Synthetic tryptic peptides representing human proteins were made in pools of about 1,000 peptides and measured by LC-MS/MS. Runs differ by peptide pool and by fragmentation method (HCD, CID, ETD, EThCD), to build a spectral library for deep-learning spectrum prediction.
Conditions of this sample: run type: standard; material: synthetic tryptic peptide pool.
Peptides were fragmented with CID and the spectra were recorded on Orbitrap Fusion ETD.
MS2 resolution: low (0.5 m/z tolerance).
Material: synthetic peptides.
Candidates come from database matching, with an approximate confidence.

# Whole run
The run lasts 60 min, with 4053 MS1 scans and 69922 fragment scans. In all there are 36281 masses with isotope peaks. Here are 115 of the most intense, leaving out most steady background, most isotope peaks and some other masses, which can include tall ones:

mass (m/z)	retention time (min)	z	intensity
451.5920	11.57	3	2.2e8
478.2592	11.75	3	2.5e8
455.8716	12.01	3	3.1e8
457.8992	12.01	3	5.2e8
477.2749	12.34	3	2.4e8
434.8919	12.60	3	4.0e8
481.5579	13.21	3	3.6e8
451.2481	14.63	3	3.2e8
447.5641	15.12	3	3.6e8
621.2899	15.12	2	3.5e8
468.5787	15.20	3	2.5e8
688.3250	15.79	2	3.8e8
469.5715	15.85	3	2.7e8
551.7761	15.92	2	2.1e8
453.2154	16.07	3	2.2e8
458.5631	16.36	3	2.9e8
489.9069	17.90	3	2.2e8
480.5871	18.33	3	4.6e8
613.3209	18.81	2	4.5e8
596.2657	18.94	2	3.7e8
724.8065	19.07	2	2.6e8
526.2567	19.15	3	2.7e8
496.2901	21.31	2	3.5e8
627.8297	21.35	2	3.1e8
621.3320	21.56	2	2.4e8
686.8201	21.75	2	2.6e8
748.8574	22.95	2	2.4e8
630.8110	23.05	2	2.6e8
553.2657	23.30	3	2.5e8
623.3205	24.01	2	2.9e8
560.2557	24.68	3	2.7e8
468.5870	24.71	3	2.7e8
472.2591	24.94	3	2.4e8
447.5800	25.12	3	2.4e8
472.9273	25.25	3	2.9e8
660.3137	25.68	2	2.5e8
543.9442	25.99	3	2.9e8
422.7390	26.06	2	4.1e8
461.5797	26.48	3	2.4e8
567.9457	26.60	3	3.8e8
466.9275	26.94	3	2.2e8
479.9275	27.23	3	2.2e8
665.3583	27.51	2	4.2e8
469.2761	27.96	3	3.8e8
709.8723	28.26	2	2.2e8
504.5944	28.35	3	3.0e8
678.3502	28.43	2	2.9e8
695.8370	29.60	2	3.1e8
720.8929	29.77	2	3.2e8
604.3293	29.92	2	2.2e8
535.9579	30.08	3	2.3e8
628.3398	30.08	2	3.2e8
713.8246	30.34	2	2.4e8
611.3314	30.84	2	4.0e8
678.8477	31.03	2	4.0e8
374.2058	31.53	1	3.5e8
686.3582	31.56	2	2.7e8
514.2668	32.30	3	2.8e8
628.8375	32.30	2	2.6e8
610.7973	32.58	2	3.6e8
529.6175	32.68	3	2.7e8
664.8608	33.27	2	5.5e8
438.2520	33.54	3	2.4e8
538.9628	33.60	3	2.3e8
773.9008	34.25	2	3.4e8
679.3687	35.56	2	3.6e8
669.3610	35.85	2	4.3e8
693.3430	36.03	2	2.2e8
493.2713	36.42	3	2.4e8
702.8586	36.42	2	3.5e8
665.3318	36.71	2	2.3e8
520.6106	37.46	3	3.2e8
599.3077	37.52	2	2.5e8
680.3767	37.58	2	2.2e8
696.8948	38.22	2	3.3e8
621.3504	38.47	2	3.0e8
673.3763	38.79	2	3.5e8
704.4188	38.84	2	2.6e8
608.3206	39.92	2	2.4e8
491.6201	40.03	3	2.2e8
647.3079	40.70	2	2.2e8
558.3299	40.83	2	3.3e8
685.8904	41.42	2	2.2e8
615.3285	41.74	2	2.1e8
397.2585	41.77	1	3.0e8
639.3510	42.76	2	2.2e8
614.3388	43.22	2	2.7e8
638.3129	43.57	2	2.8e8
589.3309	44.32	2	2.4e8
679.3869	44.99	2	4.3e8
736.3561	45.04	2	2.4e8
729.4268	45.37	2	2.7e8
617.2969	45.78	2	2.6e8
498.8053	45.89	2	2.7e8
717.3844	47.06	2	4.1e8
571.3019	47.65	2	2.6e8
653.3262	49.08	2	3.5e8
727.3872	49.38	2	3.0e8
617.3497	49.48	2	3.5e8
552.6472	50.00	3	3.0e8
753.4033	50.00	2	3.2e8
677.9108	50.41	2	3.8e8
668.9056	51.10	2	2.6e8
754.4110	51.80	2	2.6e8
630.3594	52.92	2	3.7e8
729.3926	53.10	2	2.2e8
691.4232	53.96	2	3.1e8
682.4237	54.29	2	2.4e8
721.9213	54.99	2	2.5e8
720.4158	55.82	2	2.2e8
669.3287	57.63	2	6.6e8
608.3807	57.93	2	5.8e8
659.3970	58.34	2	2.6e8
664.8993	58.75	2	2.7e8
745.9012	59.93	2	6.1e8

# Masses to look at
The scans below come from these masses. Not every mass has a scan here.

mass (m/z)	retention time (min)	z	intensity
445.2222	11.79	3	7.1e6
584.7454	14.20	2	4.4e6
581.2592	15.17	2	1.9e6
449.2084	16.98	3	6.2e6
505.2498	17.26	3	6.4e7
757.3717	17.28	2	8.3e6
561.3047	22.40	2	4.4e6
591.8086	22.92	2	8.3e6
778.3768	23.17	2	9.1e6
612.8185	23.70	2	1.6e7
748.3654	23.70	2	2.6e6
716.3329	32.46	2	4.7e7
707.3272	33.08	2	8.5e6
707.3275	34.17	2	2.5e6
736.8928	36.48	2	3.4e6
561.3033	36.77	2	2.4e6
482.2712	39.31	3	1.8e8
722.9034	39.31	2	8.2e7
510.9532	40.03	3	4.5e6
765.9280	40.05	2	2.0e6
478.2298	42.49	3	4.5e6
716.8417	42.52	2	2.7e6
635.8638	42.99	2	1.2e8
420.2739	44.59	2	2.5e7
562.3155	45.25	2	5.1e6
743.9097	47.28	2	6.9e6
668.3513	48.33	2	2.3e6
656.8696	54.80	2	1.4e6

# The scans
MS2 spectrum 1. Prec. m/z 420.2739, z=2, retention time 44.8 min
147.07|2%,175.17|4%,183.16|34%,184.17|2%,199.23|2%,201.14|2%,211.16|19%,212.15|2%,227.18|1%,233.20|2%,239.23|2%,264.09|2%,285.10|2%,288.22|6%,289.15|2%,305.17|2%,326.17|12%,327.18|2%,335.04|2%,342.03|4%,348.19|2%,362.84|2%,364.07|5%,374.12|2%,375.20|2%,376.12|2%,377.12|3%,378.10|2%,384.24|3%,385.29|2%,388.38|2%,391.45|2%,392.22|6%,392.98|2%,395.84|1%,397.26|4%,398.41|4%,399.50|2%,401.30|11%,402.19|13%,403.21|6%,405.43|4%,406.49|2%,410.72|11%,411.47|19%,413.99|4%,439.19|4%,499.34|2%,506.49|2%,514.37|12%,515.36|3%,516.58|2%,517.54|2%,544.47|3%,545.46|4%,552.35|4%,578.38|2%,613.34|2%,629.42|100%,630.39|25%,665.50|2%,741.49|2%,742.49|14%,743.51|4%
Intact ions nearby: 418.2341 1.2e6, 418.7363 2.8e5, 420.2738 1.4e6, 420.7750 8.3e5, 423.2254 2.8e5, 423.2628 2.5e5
Assignment: PIDLLLR (very high)
Labelled peaks:
629.42: y5
183.16: a2
630.39: y5 13C
411.47: precursor-H2O++
211.16: b2
742.49: y6
514.37: y4
326.17: b3
401.30: y3
288.22: y2
439.19: b4
552.35: b5
743.51: y6 13C
175.17: y1
384.24: y3-NH3
515.36: y4 13C
665.50: b6

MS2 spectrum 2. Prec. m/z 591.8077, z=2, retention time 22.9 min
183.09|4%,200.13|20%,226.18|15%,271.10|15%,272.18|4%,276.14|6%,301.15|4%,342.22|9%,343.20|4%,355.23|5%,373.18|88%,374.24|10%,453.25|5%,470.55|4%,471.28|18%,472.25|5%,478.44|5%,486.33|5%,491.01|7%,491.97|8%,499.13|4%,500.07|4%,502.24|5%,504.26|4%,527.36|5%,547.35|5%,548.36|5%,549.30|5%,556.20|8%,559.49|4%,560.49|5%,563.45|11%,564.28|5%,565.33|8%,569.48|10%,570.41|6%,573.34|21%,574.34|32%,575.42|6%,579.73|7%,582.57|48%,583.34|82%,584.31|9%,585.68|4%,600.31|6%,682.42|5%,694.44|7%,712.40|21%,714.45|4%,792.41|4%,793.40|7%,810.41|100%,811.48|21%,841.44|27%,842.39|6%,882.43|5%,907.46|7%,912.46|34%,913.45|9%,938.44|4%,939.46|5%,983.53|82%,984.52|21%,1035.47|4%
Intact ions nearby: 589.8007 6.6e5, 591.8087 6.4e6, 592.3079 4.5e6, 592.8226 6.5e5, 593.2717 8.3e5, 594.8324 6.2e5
Assignment: AQAAEEPLPKE (very high)
Labelled peaks:
810.41: b8
373.18: y3
983.53: y9
583.34: y5
582.57: precursor-H2O++
912.46: y8
841.44: y7
811.48: b8 13C
712.40: y6
984.52: y9 13C
200.13: b2
471.28: b5
271.10: b3
374.24: y3 13C
584.31: y5 13C
342.22: b4
913.45: y8 13C
565.33: y5-H2O
694.44: y6-H2O
907.46: b9
793.40: b8-NH3
842.39: y7 13C
276.14: y2
600.31: b6
355.23: y3-H2O
486.33: y4
472.25: b5 13C
453.25: b5-H2O
792.41: b8-H2O
1035.47: b10
183.09: b2-NH3

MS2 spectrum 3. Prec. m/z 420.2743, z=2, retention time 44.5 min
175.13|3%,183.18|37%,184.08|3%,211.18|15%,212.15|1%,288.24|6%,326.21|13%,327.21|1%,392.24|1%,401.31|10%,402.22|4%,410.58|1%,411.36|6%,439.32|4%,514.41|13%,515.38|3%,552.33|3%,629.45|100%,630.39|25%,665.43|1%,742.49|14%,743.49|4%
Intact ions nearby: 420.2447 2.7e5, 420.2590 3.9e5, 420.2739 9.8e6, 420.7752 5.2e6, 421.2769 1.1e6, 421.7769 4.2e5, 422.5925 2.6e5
The same precursor as scan 1 and at about the same time. Recurring here: that scan's b5, b6, y1, y2, y3, y4, y5 and y6.
Assignment: PIDLLLR (very high)
Labelled peaks:
629.45: y5
183.18: a2
630.39: y5 13C
211.18: b2
742.49: y6
514.41: y4
326.21: b3
401.31: y3
288.24: y2
439.32: b4
743.49: y6 13C
402.22: y3 13C
175.13: y1
515.38: y4 13C
552.33: b5
665.43: b6

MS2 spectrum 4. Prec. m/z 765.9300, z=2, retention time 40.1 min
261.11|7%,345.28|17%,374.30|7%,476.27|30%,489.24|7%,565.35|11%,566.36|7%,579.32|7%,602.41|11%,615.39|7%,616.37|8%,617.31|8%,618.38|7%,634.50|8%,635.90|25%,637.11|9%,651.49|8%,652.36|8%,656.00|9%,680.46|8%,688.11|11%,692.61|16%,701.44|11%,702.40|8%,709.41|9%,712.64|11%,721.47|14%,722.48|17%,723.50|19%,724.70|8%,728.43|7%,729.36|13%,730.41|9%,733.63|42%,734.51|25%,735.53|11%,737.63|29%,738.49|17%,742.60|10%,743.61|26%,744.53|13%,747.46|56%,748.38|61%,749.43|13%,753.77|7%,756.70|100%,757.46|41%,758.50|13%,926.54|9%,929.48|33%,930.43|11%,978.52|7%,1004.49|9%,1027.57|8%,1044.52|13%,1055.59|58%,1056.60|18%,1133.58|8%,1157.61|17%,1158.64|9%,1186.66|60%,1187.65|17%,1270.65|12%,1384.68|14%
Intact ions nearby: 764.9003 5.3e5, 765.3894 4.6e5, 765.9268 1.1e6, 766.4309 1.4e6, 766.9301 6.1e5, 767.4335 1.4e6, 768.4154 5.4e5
Assignment: FLILDRPAEMPTK (very high)
Labelled peaks:
756.70: precursor-H2O++
1186.66: b10
1055.59: b9
929.48: y8
476.27: y4
635.90: y11++
1056.60: b9 13C
345.28: y3
1157.61: y10
1187.65: b10 13C
692.61: y12++
1384.68: b12
758.50: b6
1044.52: y9
1270.65: y11
602.41: b5
930.43: y8 13C
1158.64: y10 13C
926.54: b8
1027.57: a9 or y9-NH3
579.32: y10++
261.11: b2
374.30: b3

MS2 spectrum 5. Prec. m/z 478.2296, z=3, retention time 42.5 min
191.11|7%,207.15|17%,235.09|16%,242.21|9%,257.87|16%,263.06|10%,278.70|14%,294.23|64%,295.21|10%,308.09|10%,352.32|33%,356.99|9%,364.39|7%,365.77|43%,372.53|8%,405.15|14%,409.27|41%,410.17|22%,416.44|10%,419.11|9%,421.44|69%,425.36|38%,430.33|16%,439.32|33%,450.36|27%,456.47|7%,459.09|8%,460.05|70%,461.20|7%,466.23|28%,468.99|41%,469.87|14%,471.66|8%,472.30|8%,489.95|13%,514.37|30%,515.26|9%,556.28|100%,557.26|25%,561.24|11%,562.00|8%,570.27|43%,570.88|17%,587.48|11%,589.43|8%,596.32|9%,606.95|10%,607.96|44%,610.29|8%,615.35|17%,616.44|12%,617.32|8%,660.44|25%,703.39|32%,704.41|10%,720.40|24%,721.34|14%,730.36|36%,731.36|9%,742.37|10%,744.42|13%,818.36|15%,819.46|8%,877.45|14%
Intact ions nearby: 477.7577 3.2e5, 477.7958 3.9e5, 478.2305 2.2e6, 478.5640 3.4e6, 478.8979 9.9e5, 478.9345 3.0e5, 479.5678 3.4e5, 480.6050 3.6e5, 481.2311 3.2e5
Assignment: LKDEEDFFDFK (very high)
Labelled peaks:
556.28: y4
294.23: y2
365.77: b6++
570.27: b9++
409.27: y3
730.36: b6
439.32: b7++
352.32: y5++
703.39: y5
660.44: y10++
557.26: y4 13C
615.35: b5
430.33: b7-H2O++
818.36: y6
278.70: y4++
877.45: b7
561.24: b9-H2O++
704.41: y5 13C
731.36: b6 13C
242.21: b2
596.32: y9++
819.46: y6 13C
472.30: precursor-H2O+++

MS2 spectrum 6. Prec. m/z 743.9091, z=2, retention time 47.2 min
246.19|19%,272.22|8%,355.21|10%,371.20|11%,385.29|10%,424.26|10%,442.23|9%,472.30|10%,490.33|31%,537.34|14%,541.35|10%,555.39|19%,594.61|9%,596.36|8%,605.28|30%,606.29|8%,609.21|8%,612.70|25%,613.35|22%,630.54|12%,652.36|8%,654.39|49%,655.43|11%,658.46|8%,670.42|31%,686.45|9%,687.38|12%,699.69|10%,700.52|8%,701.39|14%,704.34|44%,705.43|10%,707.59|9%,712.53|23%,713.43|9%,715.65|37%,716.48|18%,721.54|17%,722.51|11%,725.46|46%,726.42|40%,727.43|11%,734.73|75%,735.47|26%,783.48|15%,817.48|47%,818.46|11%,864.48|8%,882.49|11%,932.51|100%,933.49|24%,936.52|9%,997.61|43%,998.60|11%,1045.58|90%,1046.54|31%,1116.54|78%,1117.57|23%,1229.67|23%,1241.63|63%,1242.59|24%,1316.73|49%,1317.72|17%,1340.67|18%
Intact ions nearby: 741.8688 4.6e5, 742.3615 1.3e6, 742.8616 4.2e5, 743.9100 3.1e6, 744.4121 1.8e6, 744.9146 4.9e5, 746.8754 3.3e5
Assignment: [Acetyl]-KSLALDIVDEDVK (high)
Labelled peaks:
932.51: y8
1045.58: y9
1116.54: y10
734.73: precursor-H2O++
1241.63: b11
1316.73: y12
817.48: y7
704.34: y6
997.61: b9
670.42: b6
1046.54: y9 13C
490.33: y4
605.28: y5
1242.59: b11 13C
933.49: y8 13C
1117.57: y10 13C
1229.67: y11
246.19: y2
555.39: b5
1340.67: b12
1317.72: y12 13C
783.48: b7
537.34: b5-H2O
687.38: y6-NH3
818.46: y7 13C
371.20: b3
998.60: b9 13C
882.49: b8
705.43: y6 13C
424.26: b4-H2O
472.30: y4-H2O
442.23: b4
652.36: b6-H2O
864.48: b8-H2O
606.29: y5 13C

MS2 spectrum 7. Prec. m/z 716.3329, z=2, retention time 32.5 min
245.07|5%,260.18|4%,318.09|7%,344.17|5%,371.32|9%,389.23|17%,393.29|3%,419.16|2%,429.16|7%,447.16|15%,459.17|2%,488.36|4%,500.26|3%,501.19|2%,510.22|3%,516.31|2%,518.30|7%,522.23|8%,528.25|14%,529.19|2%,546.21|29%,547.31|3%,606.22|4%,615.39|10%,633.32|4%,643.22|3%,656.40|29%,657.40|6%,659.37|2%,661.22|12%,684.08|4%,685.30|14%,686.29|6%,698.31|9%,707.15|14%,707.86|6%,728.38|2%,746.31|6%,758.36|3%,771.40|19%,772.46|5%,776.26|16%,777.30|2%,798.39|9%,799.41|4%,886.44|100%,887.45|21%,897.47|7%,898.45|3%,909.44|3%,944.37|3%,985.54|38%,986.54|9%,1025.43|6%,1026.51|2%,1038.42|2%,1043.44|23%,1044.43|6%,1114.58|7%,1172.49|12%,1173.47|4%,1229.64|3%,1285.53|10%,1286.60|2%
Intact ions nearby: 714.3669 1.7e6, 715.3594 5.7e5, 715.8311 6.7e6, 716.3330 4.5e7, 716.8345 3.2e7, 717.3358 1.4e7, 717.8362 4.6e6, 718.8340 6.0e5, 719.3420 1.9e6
Assignment: SDDEVDDPAVELK (very high)
Labelled peaks:
886.44: y8
985.54: y9
546.21: b5
656.40: y6
1043.44: b10
887.45: y8 13C
771.40: y7
389.23: y3
776.26: b7
447.16: b4
528.25: b5-H2O
707.15: precursor-H2O++
1172.49: b11
661.22: b6
1285.53: b12
615.39: y11++
371.32: y3-H2O
986.54: y9 13C
318.09: b3
429.16: b4-H2O
1114.58: y10
518.30: a5
657.40: y6 13C
1044.43: b10 13C
1025.43: b10-H2O
772.46: y7 13C
633.32: a6
260.18: y2
1173.47: b11 13C
488.36: y4
547.31: b5 13C
944.37: b9
1229.64: y11
758.36: b7-H2O
643.22: b6-H2O
1026.51: b10-H2O 13C
777.30: b7 13C
419.16: a4
1286.60: b12 13C

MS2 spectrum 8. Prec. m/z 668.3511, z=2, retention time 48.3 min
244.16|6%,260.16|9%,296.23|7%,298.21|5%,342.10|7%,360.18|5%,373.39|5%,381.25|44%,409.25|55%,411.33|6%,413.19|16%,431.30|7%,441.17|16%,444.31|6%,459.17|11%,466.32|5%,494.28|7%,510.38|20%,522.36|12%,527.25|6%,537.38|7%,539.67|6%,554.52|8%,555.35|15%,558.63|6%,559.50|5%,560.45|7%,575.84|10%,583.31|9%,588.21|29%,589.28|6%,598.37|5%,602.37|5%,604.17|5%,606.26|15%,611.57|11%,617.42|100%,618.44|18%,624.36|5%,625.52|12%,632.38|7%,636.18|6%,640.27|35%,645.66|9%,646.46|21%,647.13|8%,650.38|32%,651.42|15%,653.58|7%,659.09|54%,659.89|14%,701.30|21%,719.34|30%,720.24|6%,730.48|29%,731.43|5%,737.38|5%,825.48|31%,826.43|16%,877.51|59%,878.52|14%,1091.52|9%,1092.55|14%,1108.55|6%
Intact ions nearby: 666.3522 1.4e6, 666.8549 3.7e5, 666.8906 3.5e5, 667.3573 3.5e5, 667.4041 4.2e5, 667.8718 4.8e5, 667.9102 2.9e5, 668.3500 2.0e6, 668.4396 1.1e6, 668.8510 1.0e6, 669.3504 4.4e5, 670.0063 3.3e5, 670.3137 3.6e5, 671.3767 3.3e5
Assignment: EDDVFIPLYPK (very high)
Labelled peaks:
617.42: y5
877.51: y7
659.09: precursor-H2O++
719.34: b6
588.21: b5-H2O
730.48: y6
701.30: b6-H2O
618.44: y5 13C
441.17: b4-H2O
606.26: b5
878.52: y7 13C
1092.55: b9
459.17: b4
1091.52: y9
342.10: b3-H2O
244.16: y2
720.24: b6 13C
360.18: b3
731.43: y6 13C

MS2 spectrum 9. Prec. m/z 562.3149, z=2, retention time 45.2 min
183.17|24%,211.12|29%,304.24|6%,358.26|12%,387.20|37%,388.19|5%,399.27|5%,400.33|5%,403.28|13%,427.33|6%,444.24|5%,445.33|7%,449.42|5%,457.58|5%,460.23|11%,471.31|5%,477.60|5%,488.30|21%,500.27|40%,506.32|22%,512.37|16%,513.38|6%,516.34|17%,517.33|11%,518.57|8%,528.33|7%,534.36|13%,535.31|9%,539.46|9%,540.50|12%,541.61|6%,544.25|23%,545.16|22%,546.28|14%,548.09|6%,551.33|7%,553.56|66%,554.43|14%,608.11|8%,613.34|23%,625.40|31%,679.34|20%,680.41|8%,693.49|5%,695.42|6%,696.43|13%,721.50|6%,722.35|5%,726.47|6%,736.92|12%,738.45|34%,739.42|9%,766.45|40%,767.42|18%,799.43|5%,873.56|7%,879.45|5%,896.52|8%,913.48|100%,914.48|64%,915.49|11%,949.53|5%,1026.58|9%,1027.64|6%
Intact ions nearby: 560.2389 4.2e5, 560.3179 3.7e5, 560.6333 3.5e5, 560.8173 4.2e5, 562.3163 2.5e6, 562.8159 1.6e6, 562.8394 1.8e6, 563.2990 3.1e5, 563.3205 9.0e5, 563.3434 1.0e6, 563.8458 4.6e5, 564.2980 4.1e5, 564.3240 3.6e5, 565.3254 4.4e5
Assignment: PLFSYIVER (very high)
Labelled peaks:
913.48: y7
553.56: precursor-H2O++
914.48: y7 13C
766.45: y6
211.12: b2
183.17: a2
679.34: y5
767.42: y6 13C
516.34: y4
403.28: y3
358.26: b3
1026.58: y8
896.52: y7-NH3
680.41: y5 13C
445.33: b4
427.33: b4-H2O
304.24: y2
1027.64: y8 13C
721.50: b6
949.53: b8
693.49: a6

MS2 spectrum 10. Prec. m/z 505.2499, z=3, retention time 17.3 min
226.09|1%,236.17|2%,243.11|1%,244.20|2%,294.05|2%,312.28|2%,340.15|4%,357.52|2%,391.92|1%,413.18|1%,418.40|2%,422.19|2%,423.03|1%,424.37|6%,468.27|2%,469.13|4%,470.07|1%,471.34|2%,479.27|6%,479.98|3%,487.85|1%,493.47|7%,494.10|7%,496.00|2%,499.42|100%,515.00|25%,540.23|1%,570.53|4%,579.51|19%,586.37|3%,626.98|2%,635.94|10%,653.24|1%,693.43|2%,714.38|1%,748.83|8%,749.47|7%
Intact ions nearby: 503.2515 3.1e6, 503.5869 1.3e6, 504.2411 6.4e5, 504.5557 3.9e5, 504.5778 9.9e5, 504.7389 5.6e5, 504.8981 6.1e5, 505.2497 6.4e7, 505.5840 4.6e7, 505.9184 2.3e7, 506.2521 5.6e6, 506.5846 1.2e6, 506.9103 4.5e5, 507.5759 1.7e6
Assignment: QDLEANEQDARPK (very high)
Labelled peaks:
499.42: precursor-H2O+++
515.00: y9++
579.51: y10++
635.94: b11++ or y11++
479.27: y8++
469.13: b4-NH3
340.15: b3-NH3
586.37: y5
471.34: y4
422.19: y7++
693.43: y12++
470.07: b4-NH3 13C

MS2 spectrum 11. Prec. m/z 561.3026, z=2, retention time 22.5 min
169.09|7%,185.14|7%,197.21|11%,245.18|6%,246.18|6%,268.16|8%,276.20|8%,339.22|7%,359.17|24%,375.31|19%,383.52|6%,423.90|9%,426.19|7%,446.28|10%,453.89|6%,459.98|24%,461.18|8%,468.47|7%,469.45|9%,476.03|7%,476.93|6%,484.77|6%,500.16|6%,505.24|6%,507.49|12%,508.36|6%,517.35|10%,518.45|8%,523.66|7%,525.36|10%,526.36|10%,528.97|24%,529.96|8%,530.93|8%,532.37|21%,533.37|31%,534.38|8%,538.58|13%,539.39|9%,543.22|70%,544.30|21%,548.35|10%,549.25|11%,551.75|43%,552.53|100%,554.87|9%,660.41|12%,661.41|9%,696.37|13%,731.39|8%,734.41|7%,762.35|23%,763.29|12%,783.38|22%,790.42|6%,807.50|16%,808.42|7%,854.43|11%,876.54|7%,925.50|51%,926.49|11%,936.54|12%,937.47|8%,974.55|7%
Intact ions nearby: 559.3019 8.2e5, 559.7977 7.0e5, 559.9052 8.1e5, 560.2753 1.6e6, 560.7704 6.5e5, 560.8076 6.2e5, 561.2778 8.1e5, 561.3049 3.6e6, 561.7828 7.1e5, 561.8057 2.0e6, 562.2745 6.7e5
Assignment: PVAASYSAVTR (very high)
Labelled peaks:
552.53: precursor-H2O++
925.50: y9
533.37: y5
783.38: y7
375.31: y3
696.37: y6
197.21: b2
854.43: y8
926.49: y9 13C
446.28: y4
534.38: y5 13C
268.16: b3
276.20: y2
169.09: a2
339.22: b4
426.19: b5

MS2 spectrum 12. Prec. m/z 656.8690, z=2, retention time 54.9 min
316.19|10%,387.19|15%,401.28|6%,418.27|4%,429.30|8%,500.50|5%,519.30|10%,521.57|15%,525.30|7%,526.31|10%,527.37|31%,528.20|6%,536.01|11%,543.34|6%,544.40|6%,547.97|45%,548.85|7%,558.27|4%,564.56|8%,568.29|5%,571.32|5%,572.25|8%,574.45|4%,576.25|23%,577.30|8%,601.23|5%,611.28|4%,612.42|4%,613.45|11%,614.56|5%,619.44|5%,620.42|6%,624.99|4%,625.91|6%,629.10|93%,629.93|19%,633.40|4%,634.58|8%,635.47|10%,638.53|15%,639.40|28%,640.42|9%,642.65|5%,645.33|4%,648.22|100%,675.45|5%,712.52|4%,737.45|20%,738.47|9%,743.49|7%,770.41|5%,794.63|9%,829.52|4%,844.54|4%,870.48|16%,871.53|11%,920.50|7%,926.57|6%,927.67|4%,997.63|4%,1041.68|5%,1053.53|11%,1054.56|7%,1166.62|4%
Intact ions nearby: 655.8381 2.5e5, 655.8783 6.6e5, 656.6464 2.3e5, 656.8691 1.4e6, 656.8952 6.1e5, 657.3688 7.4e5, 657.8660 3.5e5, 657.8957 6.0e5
Assignment: [Acetyl]-GGLALALVGTQDR (very low)
Labelled peaks:
648.22: precursor-H2O++
576.25: y5
737.45: b8
638.53: b7
519.30: y4
738.47: b8 13C
794.63: b9
577.30: y5 13C
525.30: b6
401.28: y3-NH3
620.42: b7-H2O
675.45: y6
770.41: y7-H2O
558.27: y5-H2O
418.27: y3

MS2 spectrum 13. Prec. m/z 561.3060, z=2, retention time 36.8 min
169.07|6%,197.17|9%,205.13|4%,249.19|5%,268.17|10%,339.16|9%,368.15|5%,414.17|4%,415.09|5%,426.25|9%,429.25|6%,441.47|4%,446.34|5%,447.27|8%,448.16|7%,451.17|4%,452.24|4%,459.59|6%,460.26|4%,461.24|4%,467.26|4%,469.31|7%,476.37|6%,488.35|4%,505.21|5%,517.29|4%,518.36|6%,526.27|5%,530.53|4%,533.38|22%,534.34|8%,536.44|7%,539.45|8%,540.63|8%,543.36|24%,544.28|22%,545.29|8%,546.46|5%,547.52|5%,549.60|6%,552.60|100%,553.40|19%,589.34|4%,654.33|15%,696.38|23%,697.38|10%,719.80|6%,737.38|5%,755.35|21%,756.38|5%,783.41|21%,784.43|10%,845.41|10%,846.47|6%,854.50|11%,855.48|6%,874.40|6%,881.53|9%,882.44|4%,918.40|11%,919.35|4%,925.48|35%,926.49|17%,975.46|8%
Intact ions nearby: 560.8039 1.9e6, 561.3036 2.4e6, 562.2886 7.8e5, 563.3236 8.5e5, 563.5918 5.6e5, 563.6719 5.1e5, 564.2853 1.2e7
Same precursor as scan 11, but 14 min later. The peaks in common include scan 11's b4, b5, y4, y5, y6, y7, y8 and y9.
Assignment: PVAASYSAVTR (very high)
Labelled peaks:
552.60: precursor-H2O++
925.48: y9
696.38: y6
533.38: y5
783.41: y7
926.49: y9 13C
854.50: y8
697.38: y6 13C
784.43: y7 13C
268.17: b3
426.25: b5
197.17: b2
339.16: b4
534.34: y5 13C
429.25: y4-NH3
846.47: b9
169.07: a2
855.48: y8 13C
446.34: y4
589.34: b6

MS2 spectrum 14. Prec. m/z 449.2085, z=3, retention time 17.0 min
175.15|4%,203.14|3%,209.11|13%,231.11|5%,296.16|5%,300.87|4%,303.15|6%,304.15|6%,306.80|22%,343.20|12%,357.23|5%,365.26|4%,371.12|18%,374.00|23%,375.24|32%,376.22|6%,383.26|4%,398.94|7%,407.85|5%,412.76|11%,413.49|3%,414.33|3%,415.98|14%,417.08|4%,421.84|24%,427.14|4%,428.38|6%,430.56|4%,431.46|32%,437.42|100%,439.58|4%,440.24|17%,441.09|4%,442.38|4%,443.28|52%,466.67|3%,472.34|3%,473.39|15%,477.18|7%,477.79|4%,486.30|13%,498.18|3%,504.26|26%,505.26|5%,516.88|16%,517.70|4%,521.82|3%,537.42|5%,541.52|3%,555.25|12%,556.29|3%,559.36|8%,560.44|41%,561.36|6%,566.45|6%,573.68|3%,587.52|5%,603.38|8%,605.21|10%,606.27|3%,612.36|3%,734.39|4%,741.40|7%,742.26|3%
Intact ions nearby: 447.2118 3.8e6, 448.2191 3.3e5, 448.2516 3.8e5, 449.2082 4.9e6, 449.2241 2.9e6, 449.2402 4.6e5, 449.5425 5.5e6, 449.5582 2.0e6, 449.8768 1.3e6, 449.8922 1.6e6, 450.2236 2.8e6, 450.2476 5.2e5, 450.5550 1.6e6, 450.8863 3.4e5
Assignment: PVHYDETEAER (very high)
Labelled peaks:
443.28: precursor-H2O+++
375.24: y3
504.26: y4
421.84: b7++
306.80: b5++
371.12: b6++
486.30: b8++ or y4-H2O
412.76: b7-H2O++
605.21: y5
741.40: b6
304.15: y2
376.22: y3 13C
505.26: y4 13C
175.15: y1
734.39: y6
612.36: b5
606.27: y5 13C
742.26: b6 13C

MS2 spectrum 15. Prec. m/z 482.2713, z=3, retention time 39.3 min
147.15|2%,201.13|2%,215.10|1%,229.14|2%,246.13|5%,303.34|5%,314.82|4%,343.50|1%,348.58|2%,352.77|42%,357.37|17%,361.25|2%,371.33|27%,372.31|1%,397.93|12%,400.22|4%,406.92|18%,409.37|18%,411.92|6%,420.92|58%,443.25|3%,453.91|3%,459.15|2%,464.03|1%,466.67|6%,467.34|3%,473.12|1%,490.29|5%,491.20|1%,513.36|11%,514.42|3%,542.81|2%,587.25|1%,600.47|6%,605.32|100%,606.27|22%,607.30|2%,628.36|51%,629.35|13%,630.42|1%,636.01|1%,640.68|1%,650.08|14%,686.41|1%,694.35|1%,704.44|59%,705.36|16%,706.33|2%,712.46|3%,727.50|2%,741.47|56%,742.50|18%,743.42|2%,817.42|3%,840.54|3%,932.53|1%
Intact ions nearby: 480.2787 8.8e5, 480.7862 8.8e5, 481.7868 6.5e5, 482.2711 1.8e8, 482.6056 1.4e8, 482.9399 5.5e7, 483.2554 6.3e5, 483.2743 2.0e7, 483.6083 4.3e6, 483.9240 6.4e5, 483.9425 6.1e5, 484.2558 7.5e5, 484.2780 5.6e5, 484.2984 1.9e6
Relative to scan 6, the neutral mass is about 42.01 Da lighter. Shared peaks include that scan's y2, y4, y5, y6 and y7. Moved by the same mass: scan 6's b5 to 513.36, b6 to 628.36, b7 to 741.47, b8 to 840.54.
Assignment: KSLALDIVDEDVK (very high)
Labelled peaks:
605.32: y5
704.44: y6
420.92: b8++
741.47: b7
628.36: b6
352.77: y6++
371.33: b7++
606.27: y5 13C
409.37: y7++
742.50: b7 13C
705.36: y6 13C
650.08: b12++ or y12-H2O++
629.35: b6 13C
513.36: b5
600.47: b11++
466.67: y8++
411.92: b8-H2O++
490.29: y4
303.34: y5++
246.13: y2
314.82: b6++
817.42: y7
840.54: b8
229.14: y2-NH3
491.20: y4 13C

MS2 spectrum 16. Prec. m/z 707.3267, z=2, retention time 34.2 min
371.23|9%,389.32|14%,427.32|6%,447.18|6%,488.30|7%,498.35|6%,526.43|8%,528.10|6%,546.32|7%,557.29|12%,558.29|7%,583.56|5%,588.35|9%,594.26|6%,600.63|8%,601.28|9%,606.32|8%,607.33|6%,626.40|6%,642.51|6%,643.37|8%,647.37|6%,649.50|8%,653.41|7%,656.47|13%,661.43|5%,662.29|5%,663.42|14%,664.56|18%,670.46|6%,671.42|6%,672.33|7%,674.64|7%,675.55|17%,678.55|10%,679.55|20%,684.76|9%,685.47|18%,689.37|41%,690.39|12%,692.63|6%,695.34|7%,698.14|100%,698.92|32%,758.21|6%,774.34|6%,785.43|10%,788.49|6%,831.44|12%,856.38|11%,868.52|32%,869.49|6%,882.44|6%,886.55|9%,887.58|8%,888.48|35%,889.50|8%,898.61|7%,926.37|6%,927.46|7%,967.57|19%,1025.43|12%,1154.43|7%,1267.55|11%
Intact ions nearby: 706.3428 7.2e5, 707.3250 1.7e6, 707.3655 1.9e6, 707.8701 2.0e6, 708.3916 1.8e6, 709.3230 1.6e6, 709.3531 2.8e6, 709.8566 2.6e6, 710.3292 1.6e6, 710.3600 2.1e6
Against scan 7, the neutral mass is about 18.01 Da lighter. Recurring here: that scan's b4, b5, b6, y3, y4 and y6. Shifted by that mass: scan 7's b7 to 758.21, b9 to 926.37, b10 to 1025.43, b11 to 1154.43, b12 to 1267.55.
Assignment: SDDEVDD[Dehydrated]PAVELK (low) or SDDEVD[Dehydrated]DPAVELK (very low)
Labelled peaks for the first candidate:
698.14: precursor-H2O++
868.52: y8
967.57: y9
389.32: y3
656.47: y6
1025.43: b10
1267.55: b12
371.23: y3-H2O
643.37: b6-H2O
606.32: y11++
1154.43: b11
488.30: y4
546.32: b5
447.18: b4
869.49: y8 13C
758.21: b7
926.37: b9
661.43: b6

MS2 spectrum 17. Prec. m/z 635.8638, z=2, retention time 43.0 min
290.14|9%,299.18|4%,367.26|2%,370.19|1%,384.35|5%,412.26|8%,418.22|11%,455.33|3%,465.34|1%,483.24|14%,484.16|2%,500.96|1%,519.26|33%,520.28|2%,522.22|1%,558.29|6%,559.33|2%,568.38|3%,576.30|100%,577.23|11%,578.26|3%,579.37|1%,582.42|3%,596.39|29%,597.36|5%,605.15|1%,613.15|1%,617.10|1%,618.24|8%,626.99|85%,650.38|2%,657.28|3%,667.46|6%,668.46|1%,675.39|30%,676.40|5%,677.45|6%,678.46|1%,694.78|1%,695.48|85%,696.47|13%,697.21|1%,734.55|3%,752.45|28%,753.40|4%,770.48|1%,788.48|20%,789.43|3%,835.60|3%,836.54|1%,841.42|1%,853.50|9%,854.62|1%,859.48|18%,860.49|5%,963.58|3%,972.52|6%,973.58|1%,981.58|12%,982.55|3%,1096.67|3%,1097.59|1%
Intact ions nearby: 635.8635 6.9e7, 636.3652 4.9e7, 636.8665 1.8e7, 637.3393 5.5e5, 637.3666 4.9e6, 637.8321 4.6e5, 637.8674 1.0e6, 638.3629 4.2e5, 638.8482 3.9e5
Assignment: GGLALALVGTQDR (very high)
Labelled peaks:
576.30: y5
695.48: b8
626.99: precursor-H2O++
519.26: y4
675.39: y6
596.39: b7
752.45: b9
788.48: y7
859.48: y8
483.24: b6
696.47: b8 13C
981.58: b11
577.23: y5 13C
418.22: y3
853.50: b10
290.14: y2
412.26: b5
667.46: a8
558.29: y5-H2O
677.45: b8-H2O
972.52: y9
676.40: y6 13C
384.35: a5
597.36: b7 13C
860.49: y8 13C
753.40: b9 13C
299.18: b4
568.38: a7
1096.67: b12
734.55: b9-H2O
963.58: b11-H2O
657.28: y6-H2O
835.60: b10-H2O
455.33: a6
789.43: y7 13C
982.55: b11 13C
484.16: b6 13C
520.28: y4 13C
854.62: b10 13C
678.46: b8-H2O 13C
973.58: y9 13C
836.54: b10-H2O 13C
1097.59: b12 13C

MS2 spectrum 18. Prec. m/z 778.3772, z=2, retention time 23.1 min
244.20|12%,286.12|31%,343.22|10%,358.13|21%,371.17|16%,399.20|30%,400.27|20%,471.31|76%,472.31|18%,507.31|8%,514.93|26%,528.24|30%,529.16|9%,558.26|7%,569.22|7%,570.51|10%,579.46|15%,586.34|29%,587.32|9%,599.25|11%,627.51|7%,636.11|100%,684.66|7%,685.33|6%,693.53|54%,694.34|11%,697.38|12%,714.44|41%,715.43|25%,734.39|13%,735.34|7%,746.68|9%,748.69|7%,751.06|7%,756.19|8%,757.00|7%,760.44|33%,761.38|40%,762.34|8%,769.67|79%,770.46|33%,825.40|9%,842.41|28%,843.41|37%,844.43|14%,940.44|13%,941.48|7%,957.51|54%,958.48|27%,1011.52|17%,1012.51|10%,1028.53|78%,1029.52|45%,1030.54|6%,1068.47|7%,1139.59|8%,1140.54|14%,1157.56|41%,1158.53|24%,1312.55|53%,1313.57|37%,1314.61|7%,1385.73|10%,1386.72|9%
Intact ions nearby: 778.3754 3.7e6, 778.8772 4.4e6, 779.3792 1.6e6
Against scan 10, this peptide measures about 42.01 Da heavier. The peaks in common include scan 10's y4, y5, y9++, y10++ and y12++.
Assignment: [Acetyl]-QDLEANEQDARPK (high)
Labelled peaks:
636.11: y11++
769.67: precursor-H2O++
1028.53: y9
471.31: y4
957.51: y8
693.53: y12++
1312.55: b11
1029.52: y9 13C
1157.56: y10
714.44: y6
843.41: y7
1313.57: b11 13C
286.12: b2
399.20: b3
528.24: b4
586.34: y5
842.41: b7
958.48: y8 13C
514.93: y9++
715.43: y6 13C
1158.53: y10 13C
400.27: y3
472.31: y4 13C
1011.52: y9-NH3
371.17: a3
579.46: y10++
1140.54: y10-NH3
844.43: y7 13C
940.44: y8-NH3
244.20: y2
697.38: y6-NH3
599.25: b5
1012.51: y9-NH3 13C
1385.73: y12
570.51: y10-H2O++
1386.72: y12 13C
587.32: y5 13C
825.40: y7-H2O or b7-NH3
529.16: b4 13C
1139.59: y10-H2O
941.48: y8-NH3 13C
569.22: y5-NH3
1068.47: b9-NH3
685.33: a6

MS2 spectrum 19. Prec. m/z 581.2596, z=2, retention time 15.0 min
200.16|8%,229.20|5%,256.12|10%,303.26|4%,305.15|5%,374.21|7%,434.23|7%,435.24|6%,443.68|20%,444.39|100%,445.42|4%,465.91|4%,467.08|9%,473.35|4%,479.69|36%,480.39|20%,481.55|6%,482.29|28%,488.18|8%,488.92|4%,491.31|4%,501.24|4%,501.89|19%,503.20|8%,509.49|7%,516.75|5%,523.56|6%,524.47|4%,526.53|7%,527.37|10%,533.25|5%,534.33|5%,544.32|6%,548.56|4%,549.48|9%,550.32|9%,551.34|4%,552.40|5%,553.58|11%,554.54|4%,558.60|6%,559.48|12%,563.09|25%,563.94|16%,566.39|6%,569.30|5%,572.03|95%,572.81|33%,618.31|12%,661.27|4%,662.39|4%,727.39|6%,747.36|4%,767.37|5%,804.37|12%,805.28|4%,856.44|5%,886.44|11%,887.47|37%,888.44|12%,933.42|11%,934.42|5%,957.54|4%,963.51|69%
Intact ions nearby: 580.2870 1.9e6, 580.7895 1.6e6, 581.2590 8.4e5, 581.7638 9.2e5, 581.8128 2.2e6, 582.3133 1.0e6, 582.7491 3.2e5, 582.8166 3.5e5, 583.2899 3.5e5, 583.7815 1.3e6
Assignment: LDEGEDEAQR (very high)
Labelled peaks:
572.03: precursor-H2O++
804.37: y7
618.31: y5
933.42: y8
467.08: y8++
503.20: y4
374.21: y3
544.32: b5
229.20: b2
934.42: y8 13C
303.26: y2
805.28: y7 13C
747.36: y6

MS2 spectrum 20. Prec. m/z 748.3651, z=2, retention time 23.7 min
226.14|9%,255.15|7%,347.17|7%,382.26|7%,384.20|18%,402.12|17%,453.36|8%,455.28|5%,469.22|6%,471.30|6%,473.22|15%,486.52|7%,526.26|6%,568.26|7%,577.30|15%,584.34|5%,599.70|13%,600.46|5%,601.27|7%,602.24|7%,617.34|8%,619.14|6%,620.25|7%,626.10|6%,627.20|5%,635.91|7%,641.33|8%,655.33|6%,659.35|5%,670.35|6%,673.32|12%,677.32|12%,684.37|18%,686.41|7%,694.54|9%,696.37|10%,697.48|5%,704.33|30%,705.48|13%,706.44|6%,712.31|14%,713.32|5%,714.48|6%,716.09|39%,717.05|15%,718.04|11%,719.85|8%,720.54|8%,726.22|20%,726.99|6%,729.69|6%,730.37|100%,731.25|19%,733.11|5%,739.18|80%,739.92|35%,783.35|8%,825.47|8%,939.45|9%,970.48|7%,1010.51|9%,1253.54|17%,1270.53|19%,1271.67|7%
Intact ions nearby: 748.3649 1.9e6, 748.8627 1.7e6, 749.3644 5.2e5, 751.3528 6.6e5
Assignment: not identified

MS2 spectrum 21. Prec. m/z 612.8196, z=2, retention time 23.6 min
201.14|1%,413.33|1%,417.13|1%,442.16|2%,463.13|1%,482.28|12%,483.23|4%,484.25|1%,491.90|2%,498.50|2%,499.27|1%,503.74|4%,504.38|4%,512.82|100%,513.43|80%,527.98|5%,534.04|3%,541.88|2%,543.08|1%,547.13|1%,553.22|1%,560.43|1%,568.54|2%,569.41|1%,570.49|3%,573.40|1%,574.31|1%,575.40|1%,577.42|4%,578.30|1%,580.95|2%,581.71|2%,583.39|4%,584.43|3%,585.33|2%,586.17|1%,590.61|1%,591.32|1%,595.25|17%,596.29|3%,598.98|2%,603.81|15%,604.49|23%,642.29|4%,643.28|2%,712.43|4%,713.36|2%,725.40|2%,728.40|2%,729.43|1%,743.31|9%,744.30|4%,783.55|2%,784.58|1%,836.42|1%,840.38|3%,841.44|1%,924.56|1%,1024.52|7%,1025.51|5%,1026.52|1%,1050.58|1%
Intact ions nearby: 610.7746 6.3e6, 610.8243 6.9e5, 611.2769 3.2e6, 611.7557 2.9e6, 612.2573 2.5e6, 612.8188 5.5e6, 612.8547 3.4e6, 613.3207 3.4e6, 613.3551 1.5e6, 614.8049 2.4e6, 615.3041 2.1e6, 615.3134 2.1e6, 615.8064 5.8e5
Assignment: AEPSGAETRPPI (very high)
Labelled peaks:
512.82: y10++
603.81: precursor-H2O++
482.28: y4
743.31: b8
1024.52: y10
1025.51: y10 13C
583.39: y5
712.43: y6
744.30: b8 13C
503.74: y10-H2O++
577.42: y11++
483.23: y4 13C
642.29: b7
840.38: y8
713.36: y6 13C
643.28: b7 13C
841.44: y8 13C

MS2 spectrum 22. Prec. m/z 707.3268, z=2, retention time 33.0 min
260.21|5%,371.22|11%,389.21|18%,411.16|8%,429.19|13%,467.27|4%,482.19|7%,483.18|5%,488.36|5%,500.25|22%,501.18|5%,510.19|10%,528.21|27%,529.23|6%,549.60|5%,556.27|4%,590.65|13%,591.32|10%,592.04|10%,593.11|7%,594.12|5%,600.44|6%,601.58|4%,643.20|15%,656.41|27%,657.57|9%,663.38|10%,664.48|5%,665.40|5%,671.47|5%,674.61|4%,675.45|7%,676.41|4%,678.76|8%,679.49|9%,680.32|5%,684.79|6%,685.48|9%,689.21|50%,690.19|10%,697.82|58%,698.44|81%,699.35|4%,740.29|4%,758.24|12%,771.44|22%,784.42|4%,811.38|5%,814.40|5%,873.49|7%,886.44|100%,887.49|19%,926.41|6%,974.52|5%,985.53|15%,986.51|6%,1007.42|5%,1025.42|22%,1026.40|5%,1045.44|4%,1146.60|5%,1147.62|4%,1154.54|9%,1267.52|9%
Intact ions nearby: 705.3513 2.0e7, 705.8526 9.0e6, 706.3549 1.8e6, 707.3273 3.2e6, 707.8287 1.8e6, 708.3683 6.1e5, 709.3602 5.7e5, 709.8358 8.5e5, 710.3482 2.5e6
Assignment: SD[Dehydrated]DEVDDPAVELK (very low) or SDD[Dehydrated]EVDDPAVELK (very low) or S[Dehydrated]DDEVDDPAVELK (very low) or SDDE[Dehydrated]VDDPAVELK (very low)
Labelled peaks for the first candidate:
886.44: y8
698.44: precursor-H2O++
656.41: y6
528.21: b5
771.44: y7
500.25: a5
1025.42: b10
887.49: y8 13C
389.21: y3
643.20: b6
985.53: y9
429.19: b4
758.24: b7
371.22: y3-H2O
510.19: b5-H2O
1154.54: b11
657.57: y6 13C
1267.52: b12
411.16: b4-H2O
529.23: b5 13C
986.51: y9 13C
926.41: b9
488.36: y4
1026.40: b10 13C
1007.42: b10-H2O
260.21: y2
740.29: b7-H2O

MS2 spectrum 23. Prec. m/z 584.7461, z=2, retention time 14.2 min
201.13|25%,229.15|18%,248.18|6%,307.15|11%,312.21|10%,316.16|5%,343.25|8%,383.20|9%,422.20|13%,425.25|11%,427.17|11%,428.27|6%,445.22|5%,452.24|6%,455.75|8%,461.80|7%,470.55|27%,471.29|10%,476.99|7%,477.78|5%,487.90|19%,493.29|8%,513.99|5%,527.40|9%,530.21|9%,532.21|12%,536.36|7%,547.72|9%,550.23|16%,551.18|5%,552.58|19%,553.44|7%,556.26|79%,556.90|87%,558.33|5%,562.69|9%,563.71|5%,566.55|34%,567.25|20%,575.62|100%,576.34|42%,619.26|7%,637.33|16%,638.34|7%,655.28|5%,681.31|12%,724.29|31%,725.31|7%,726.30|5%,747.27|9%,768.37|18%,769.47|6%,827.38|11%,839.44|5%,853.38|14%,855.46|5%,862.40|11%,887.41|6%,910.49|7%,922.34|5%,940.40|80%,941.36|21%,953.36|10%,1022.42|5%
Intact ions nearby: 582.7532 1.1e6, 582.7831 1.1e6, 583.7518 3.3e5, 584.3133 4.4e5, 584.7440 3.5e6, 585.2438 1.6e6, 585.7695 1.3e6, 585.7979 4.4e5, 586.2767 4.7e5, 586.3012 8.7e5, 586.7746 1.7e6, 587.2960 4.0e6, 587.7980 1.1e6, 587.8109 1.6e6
Assignment: DISESSGADC[Carbamidomethyl]K (very high)
Labelled peaks:
575.62: precursor-H2O++
940.40: y9
724.29: y7
201.13: a2
941.36: y9 13C
229.15: b2
550.23: y5
637.33: y6
853.38: y8
422.20: y3
532.21: b5
427.17: b4-H2O
862.40: b9
307.15: y2
747.27: b8
527.40: y10++
493.29: y4
725.31: y7 13C
638.34: y6 13C
316.16: b3
551.18: y5 13C
1022.42: b10
445.22: b4
922.34: y9-H2O

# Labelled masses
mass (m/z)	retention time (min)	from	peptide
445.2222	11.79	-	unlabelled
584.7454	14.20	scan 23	DISESSGADC[Carbamidomethyl]K
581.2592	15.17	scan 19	LDEGEDEAQR
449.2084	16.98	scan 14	PVHYDETEAER
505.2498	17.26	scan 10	QDLEANEQDARPK
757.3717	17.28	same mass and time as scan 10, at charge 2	QDLEANEQDARPK
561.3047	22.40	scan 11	PVAASYSAVTR
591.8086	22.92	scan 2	AQAAEEPLPKE
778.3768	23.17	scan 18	[Acetyl]-QDLEANEQDARPK
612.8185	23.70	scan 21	AEPSGAETRPPI
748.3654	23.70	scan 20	unlabelled
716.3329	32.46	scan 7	SDDEVDDPAVELK
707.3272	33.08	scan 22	SD[Dehydrated]DEVDDPAVELK (site uncertain)
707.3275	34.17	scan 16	SDDEVDD[Dehydrated]PAVELK (site uncertain)
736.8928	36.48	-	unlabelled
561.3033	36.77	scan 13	PVAASYSAVTR
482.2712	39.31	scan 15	KSLALDIVDEDVK
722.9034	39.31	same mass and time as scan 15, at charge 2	KSLALDIVDEDVK
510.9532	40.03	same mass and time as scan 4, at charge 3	FLILDRPAEMPTK
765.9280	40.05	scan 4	FLILDRPAEMPTK
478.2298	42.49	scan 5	LKDEEDFFDFK
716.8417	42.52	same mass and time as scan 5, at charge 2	LKDEEDFFDFK
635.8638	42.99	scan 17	GGLALALVGTQDR
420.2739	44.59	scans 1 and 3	PIDLLLR
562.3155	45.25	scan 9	PLFSYIVER
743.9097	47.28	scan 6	[Acetyl]-KSLALDIVDEDVK
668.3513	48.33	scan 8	EDDVFIPLYPK
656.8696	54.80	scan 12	[Acetyl]-GGLALALVGTQDR (only a guess)